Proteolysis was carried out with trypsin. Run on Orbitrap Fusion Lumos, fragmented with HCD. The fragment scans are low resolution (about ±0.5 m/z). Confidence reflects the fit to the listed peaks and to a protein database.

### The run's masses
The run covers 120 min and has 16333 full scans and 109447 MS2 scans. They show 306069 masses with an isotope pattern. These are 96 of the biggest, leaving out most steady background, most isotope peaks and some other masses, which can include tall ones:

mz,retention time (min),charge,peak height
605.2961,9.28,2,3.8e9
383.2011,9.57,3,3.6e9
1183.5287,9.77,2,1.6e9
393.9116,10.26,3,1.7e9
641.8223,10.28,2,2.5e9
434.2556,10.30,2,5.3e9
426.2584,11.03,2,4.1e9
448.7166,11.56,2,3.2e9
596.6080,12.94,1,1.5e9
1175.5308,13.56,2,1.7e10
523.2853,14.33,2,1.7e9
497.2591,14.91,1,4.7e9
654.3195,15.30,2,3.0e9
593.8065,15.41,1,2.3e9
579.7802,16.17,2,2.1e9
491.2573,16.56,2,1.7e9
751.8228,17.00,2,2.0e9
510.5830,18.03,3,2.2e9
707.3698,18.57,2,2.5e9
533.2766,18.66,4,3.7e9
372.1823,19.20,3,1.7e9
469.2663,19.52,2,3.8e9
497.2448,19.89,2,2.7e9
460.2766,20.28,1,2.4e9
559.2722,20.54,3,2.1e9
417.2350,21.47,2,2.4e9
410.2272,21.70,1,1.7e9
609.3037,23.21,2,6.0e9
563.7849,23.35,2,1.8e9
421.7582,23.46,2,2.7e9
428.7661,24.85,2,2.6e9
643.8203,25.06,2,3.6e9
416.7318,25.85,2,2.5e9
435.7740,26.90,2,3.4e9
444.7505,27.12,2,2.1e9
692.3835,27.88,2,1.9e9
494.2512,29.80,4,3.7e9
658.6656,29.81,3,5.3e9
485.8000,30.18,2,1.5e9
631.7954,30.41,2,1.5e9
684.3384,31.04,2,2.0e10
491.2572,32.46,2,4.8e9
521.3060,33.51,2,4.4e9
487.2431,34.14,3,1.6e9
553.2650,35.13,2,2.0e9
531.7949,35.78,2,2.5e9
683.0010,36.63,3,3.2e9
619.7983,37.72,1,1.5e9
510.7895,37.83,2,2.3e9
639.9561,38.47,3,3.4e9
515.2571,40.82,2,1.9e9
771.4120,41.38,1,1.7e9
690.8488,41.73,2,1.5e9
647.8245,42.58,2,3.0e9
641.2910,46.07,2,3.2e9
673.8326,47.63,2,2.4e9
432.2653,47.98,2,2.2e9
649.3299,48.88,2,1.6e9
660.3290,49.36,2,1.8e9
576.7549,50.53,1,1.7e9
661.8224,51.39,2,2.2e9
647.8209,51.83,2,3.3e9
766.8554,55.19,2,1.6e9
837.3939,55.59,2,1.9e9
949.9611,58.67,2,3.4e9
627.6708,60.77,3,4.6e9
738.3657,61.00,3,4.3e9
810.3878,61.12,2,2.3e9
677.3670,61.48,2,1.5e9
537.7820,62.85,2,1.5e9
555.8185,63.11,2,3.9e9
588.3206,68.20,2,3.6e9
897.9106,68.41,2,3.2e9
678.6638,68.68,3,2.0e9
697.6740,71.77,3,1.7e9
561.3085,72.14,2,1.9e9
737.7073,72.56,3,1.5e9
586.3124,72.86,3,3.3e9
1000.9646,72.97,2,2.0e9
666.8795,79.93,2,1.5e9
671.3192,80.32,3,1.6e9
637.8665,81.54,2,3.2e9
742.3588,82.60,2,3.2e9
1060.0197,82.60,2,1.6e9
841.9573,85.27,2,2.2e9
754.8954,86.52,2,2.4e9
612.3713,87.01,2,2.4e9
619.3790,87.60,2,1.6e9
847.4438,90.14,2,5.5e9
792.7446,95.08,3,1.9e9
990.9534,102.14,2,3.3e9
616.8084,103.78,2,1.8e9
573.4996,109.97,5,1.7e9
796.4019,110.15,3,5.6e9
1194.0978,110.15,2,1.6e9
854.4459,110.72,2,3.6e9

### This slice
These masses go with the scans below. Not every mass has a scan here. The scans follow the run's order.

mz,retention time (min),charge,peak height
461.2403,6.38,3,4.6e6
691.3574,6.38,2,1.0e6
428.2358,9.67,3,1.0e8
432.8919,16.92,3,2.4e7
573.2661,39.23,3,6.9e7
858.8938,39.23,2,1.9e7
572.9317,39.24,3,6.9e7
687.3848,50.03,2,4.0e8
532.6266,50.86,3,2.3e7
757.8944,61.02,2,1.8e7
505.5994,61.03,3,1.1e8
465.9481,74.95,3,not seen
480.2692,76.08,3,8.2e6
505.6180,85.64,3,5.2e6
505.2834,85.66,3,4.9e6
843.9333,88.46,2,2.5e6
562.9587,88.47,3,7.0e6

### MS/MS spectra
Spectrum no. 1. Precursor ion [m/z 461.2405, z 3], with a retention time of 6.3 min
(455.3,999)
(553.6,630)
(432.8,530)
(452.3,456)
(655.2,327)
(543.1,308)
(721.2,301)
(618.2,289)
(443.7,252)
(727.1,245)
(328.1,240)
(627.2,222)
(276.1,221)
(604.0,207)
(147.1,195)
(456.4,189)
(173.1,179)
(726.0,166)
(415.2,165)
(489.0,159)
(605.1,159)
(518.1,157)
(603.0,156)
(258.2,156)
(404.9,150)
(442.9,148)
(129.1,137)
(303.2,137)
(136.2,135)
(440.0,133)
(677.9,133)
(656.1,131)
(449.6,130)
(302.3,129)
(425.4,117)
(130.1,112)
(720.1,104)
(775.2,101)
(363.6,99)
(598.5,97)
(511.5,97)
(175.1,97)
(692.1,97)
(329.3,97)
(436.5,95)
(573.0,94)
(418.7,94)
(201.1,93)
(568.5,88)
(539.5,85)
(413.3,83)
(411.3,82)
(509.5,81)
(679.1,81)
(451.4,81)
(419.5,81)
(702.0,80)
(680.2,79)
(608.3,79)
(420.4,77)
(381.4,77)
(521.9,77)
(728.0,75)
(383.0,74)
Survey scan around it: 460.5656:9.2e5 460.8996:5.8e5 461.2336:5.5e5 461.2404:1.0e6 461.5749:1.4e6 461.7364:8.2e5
Annotated peaks: 147.1 = y1, 276.1 = y2, 404.9 = y3, 518.1 = y4, 655.2 = y5, 328.1 = y5²⁺, 415.2 = b3, 543.1 = b4, 727.1 = b6, 432.8 = b7²⁺, 553.6 = b9²⁺, 618.2 = b10²⁺, 455.3 = p-H2O³⁺, 728.0 = b6 iso1
Interpretation: REEQLAHIEEK
Estimated probability: 99%

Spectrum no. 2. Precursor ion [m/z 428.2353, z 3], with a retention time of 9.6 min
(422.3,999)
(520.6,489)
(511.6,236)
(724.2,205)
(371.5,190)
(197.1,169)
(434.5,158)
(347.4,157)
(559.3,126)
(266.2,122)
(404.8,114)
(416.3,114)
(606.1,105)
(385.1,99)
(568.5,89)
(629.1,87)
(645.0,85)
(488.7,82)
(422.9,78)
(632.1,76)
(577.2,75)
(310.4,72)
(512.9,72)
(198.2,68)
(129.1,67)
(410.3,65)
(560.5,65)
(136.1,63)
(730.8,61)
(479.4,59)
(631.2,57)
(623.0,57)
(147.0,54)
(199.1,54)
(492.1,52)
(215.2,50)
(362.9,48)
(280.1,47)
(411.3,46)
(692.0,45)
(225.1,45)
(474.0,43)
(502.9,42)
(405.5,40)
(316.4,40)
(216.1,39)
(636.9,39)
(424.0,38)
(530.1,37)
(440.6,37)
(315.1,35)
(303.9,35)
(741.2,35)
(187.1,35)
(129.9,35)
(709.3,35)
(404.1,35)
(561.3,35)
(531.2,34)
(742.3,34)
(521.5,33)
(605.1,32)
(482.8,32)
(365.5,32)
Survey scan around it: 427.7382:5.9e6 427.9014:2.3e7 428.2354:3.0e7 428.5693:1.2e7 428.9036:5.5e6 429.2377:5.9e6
Annotated peaks: 147.0 = y1, 724.2 = y6, 404.8 = y10³⁺, 559.3 = b5, 511.6 = b9²⁺, 136.1 = imm. Y
Interpretation: APRPHYSVLDK
Estimated probability: 98%

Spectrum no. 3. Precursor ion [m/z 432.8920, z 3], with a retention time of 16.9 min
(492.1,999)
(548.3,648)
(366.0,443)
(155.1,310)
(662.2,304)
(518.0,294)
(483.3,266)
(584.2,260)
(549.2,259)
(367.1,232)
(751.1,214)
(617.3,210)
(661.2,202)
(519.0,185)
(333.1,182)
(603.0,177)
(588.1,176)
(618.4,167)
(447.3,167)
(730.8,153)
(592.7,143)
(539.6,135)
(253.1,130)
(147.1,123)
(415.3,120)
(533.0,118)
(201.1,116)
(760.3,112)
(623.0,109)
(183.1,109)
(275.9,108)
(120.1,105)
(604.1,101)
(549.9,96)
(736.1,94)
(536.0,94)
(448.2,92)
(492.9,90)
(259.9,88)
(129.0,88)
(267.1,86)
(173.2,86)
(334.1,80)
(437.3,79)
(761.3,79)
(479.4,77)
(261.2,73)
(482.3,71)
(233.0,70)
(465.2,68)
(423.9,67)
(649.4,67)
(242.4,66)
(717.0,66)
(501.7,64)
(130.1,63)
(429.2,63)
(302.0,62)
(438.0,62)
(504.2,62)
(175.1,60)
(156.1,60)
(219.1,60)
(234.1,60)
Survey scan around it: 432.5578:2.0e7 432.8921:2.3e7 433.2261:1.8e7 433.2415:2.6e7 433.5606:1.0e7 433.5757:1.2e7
Annotated peaks: 147.1 = y1, 275.9 = y2, 333.1 = y3, 447.3 = y4, 617.3 = y6, 492.1 = y9²⁺, 548.3 = y10²⁺, 584.2 = y11²⁺, 201.1 = b2, 482.3 = b9²⁺, 129.0 = y1-H2O, 183.1 = b2-H2O, 366.0 = y7²⁺ or y10³⁺
Interpretation: EAIDHLVANGEK with an M+1 precursor
Estimated probability: 99%

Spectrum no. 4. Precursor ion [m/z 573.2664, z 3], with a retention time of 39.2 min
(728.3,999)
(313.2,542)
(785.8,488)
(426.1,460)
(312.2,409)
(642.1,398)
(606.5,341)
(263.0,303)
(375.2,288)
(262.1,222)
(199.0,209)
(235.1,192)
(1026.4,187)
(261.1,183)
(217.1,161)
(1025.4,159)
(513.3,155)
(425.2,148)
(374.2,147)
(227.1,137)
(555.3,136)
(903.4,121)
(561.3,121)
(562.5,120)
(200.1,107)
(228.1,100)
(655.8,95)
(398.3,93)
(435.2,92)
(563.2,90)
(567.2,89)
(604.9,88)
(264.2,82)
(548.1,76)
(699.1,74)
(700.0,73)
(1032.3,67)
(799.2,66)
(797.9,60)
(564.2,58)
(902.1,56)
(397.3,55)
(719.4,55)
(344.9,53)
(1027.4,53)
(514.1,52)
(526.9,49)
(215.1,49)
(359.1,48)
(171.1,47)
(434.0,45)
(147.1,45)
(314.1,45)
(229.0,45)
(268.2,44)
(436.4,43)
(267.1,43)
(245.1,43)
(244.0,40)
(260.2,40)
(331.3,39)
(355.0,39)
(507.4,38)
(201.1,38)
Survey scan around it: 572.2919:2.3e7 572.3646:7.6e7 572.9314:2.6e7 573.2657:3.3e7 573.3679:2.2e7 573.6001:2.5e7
Annotated peaks: 147.1 = y1, 262.1 = y2, 434.0 = y4, 548.1 = y5, 331.3 = y6²⁺, 1025.4 = y10, 513.3 = y10²⁺, 606.5 = y12²⁺, 263.0 = b2, 435.2 = b4, 375.2 = b8²⁺, 244.0 = y2-H2O, 359.1 = y3-H2O, 235.1 = a2, 642.1 = y13²⁺ or b13²⁺, 728.3 = b15²⁺ or y15²⁺, 785.8 = b16²⁺ or y16²⁺, 567.2 = p-H2O³⁺
Interpretation: FDGDASVGGIHINGDDK with an M+1 precursor
Estimated probability: 99%

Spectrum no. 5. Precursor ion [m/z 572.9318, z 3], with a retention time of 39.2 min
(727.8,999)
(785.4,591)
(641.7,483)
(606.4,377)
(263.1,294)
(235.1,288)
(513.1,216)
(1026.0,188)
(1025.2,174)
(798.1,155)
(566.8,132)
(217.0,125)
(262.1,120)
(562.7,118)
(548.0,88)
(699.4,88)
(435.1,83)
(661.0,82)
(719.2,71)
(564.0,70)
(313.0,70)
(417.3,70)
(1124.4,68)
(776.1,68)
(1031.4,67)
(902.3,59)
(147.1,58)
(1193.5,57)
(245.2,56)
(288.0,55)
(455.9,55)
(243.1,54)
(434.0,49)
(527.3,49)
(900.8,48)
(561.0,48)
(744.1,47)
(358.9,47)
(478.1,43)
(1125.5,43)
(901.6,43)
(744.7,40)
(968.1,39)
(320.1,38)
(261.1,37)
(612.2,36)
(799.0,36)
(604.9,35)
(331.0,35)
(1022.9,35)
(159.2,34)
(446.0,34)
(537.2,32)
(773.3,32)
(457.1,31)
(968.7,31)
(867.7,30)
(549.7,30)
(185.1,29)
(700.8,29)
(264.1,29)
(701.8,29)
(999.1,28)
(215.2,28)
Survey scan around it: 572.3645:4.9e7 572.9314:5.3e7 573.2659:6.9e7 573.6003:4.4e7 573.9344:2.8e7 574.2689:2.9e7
Annotated peaks: 147.1 = y1, 262.1 = y2, 434.0 = y4, 548.0 = y5, 661.0 = y6, 798.1 = y7, 1025.2 = y10, 513.1 = y10²⁺, 1124.4 = y11, 562.7 = y11²⁺, 606.4 = y12²⁺, 641.7 = y13²⁺, 699.4 = y14²⁺, 727.8 = y15²⁺, 785.4 = y16²⁺, 263.1 = b2, 435.1 = b4, 358.9 = y3-H2O, 566.8 = p-H2O³⁺, 799.0 = y7 iso1, 1125.5 = y11 iso1
Interpretation: FDGDASVGGIHINGDDK
Estimated probability: 99%

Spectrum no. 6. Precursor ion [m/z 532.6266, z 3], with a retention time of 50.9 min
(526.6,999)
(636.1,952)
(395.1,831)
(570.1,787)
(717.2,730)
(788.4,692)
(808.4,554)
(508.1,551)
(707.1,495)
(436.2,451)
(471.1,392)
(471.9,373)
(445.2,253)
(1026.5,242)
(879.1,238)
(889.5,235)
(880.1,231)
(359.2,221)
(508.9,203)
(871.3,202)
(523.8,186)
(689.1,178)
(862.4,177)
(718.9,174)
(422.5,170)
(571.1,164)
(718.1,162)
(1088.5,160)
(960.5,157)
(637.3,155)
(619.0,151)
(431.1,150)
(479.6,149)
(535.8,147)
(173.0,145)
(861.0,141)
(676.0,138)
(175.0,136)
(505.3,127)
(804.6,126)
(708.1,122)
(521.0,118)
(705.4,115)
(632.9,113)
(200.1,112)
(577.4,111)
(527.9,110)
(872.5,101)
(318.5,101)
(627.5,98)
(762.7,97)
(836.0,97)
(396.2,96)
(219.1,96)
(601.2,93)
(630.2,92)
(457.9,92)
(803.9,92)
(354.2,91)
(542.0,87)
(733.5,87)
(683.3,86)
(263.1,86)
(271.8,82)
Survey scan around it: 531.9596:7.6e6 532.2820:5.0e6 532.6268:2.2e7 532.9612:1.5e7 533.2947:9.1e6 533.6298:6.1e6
Annotated peaks: 175.0 = y1, 395.1 = y3, 508.1 = y4, 636.1 = y5, 707.1 = y6, 354.2 = y6²⁺, 808.4 = y7, 1026.5 = y9, 471.1 = b4, 570.1 = b5, 717.2 = b6, 359.2 = b6²⁺, 788.4 = b7, 889.5 = b8, 445.2 = b8²⁺, 960.5 = b9, 1088.5 = b10, 601.2 = b11²⁺, 436.2 = b8-H2O²⁺, 535.8 = b10-H2O²⁺, 526.6 = p-H2O³⁺, 396.2 = y3 iso1, 508.9 = y4 iso1, 571.1 = b5 iso1, 708.1 = y6 iso1, 718.1 = b6 iso1
Interpretation: RLNSVFATAQLGYR
Estimated probability: 99%

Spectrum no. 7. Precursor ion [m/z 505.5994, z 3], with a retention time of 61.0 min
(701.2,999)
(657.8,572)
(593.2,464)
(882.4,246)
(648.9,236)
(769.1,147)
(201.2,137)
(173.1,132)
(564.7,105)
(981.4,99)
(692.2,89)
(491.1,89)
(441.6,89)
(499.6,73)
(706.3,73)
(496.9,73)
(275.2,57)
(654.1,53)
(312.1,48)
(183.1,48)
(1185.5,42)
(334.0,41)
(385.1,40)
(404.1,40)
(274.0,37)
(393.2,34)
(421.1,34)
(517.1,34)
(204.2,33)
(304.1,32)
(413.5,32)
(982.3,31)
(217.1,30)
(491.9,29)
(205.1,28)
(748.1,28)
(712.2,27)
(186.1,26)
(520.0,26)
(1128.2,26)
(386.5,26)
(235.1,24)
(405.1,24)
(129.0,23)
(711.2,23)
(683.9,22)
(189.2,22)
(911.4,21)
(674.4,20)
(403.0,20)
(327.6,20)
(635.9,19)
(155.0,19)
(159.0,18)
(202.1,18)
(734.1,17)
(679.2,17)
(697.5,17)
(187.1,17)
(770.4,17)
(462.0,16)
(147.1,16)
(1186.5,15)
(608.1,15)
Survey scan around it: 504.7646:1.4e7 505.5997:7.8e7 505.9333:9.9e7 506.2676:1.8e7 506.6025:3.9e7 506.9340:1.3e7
Annotated peaks: 204.2 = y2, 275.2 = y3, 404.1 = y4, 654.1 = y6, 769.1 = y7, 385.1 = y7²⁺, 882.4 = y8, 441.6 = y8²⁺, 981.4 = y9, 564.7 = y10²⁺, 1185.5 = y11, 593.2 = y11²⁺, 657.8 = y12²⁺, 701.2 = y13²⁺, 201.2 = b2, 129.0 = y1-H2O, 648.9 = y12-H2O²⁺, 692.2 = y13-H2O²⁺, 312.1 = b3-H2O, 173.1 = a2, 491.1 = y9²⁺ or b9-H2O²⁺, 982.3 = y9 iso1, 1186.5 = y11 iso1
Interpretation: LSEGFVLDHIEAGK
Estimated probability: 99%

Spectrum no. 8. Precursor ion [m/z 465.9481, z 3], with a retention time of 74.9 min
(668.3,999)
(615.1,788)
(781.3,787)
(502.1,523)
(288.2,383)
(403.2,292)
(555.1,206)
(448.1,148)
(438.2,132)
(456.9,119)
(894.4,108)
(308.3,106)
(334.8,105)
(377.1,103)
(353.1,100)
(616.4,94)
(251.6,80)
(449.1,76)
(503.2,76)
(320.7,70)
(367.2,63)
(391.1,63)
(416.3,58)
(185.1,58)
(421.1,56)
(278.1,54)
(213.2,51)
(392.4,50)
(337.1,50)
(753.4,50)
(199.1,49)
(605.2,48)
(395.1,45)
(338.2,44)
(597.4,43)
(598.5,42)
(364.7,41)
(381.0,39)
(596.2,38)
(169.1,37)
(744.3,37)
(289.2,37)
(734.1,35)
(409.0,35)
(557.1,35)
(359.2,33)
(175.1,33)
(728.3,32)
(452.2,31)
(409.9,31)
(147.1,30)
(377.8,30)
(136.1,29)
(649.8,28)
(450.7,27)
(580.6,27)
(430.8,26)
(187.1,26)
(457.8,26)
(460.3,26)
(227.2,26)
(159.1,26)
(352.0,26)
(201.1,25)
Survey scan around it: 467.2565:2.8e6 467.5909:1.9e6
Annotated peaks: 175.1 = y1, 288.2 = y2, 403.2 = y3, 502.1 = y4, 615.1 = y5, 308.3 = y5²⁺, 728.3 = y6, 364.7 = y6²⁺, 187.1 = b2, 555.1 = b5, 668.3 = b6, 334.8 = b6²⁺, 781.3 = b7, 391.1 = b7²⁺, 894.4 = b8, 448.1 = b8²⁺, 159.1 = a2, 503.2 = y4 iso1
Interpretation: SVRPDLIIVDIR
Estimated probability: 99%

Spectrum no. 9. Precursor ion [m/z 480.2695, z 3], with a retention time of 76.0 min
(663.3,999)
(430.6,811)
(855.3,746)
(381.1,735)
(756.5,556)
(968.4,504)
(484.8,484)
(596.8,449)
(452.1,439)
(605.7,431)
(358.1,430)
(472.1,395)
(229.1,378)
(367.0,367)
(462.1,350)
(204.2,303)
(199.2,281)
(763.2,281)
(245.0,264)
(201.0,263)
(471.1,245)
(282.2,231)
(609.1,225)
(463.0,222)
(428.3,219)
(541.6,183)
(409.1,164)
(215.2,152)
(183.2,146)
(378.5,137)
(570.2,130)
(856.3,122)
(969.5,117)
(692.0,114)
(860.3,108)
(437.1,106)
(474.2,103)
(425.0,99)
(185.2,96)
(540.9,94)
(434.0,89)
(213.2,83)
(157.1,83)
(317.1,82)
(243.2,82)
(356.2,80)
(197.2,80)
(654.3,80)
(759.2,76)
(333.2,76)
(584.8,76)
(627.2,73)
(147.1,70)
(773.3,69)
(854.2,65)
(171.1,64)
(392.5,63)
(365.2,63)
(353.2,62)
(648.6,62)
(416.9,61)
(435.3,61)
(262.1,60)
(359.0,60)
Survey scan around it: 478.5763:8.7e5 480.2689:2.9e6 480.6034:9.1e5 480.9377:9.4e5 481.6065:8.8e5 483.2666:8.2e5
Annotated peaks: 147.1 = y1, 262.1 = y2, 472.1 = y4, 609.1 = y5, 756.5 = y6, 378.5 = y6²⁺, 855.3 = y7, 428.3 = y7²⁺, 968.4 = y8, 484.8 = y8²⁺, 541.6 = y9²⁺, 605.7 = y10²⁺, 663.3 = y11²⁺, 229.1 = b2, 358.1 = b3, 471.1 = b4, 245.0 = y2-NH3, 333.2 = b6-H2O²⁺, 201.0 = a2, 474.2 = p-H2O³⁺, 359.0 = b3 iso1, 856.3 = y7 iso1, 969.5 = y8 iso1
Interpretation: IDEIIVFHPLDK
Estimated probability: 99%

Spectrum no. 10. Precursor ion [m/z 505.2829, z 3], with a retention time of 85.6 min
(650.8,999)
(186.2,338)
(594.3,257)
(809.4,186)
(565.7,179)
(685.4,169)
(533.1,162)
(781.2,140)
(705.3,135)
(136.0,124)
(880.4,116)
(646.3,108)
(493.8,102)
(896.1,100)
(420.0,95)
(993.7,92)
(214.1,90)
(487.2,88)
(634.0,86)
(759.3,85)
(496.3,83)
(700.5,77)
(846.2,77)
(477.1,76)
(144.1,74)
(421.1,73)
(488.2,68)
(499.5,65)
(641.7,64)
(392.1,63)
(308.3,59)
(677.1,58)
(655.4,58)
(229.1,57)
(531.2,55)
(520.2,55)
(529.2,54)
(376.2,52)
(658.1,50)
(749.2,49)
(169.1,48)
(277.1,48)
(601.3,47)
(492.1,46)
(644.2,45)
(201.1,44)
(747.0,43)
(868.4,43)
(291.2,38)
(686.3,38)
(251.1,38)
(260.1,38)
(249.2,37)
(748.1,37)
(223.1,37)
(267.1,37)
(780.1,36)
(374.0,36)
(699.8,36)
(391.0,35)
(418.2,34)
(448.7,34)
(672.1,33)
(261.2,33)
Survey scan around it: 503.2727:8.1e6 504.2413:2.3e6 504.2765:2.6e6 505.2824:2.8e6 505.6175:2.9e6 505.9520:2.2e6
Annotated peaks: 291.2 = y3, 420.0 = y4, 533.1 = y5, 646.3 = y6, 809.4 = y7, 880.4 = y8, 993.7 = y9, 565.7 = y10²⁺, 594.3 = y11²⁺, 650.8 = y12²⁺, 700.5 = y13²⁺, 214.1 = b2, 634.0 = b6, 705.3 = b7, 868.4 = b8, 186.2 = a2, 136.0 = imm. Y
Interpretation: NVLGHLAYILEGSK
Estimated probability: 99%

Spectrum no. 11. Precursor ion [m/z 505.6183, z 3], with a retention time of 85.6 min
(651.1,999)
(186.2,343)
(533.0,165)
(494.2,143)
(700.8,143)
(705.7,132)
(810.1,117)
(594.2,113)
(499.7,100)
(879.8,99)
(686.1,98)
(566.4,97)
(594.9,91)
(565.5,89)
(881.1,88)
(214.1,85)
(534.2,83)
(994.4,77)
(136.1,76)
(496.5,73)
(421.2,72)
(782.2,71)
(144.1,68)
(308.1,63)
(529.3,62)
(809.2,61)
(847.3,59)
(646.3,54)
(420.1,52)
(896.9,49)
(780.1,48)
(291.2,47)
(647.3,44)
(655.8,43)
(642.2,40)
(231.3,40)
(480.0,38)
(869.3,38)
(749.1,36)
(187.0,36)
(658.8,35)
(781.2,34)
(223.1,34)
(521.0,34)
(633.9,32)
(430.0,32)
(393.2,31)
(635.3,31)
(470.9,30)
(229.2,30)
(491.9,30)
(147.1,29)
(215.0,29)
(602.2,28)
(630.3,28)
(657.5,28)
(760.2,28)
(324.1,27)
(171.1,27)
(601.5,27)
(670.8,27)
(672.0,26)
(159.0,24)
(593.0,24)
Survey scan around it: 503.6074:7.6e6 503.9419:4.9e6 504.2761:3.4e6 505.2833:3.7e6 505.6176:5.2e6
Annotated peaks: 147.1 = y1, 291.2 = y3, 420.1 = y4, 646.3 = y6, 594.2 = y11²⁺, 651.1 = y12²⁺, 700.8 = y13²⁺, 214.1 = b2, 186.2 = a2, 499.7 = p-H2O³⁺, 136.1 = imm. Y
Interpretation: NVLGHLAYILEGSK with an M+1 precursor
Estimated probability: 99%

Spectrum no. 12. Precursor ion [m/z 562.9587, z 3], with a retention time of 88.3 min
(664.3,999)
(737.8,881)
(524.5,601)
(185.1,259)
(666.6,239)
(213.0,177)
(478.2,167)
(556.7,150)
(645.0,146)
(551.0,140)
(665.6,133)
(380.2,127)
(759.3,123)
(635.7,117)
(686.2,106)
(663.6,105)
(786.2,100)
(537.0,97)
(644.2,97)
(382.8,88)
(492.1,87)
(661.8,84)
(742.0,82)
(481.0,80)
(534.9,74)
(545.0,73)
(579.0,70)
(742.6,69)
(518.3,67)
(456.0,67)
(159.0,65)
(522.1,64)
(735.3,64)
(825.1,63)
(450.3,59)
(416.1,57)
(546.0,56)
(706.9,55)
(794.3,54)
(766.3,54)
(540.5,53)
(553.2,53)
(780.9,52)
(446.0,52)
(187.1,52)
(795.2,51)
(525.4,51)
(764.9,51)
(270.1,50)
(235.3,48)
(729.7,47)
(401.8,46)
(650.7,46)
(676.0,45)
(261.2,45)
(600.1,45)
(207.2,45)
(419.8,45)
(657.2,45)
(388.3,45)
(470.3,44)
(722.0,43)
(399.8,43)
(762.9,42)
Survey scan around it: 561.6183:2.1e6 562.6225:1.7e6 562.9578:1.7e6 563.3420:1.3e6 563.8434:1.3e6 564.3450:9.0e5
Annotated peaks: 261.2 = y2, 481.0 = y4, 644.2 = y5, 635.7 = y10²⁺, 664.3 = y11²⁺, 737.8 = y12²⁺, 786.2 = y13²⁺, 524.5 = y13³⁺, 213.0 = b2, 686.2 = b6, 522.1 = b9²⁺
Interpretation: DPFGIRPLFYGYNK
Estimated probability: 99%

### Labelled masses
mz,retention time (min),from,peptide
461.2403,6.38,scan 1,REEQLAHIEEK
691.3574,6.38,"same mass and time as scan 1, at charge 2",REEQLAHIEEK
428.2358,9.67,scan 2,APRPHYSVLDK
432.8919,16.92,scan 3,EAIDHLVANGEK with an M+1 precursor
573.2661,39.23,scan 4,FDGDASVGGIHINGDDK with an M+1 precursor
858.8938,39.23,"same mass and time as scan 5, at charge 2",FDGDASVGGIHINGDDK
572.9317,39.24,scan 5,FDGDASVGGIHINGDDK
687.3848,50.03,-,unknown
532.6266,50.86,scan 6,RLNSVFATAQLGYR
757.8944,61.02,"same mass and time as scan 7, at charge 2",LSEGFVLDHIEAGK
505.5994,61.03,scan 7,LSEGFVLDHIEAGK
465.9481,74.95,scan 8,SVRPDLIIVDIR
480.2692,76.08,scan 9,IDEIIVFHPLDK
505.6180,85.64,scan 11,NVLGHLAYILEGSK with an M+1 precursor
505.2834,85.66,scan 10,NVLGHLAYILEGSK
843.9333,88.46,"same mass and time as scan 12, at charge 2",DPFGIRPLFYGYNK
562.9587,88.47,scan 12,DPFGIRPLFYGYNK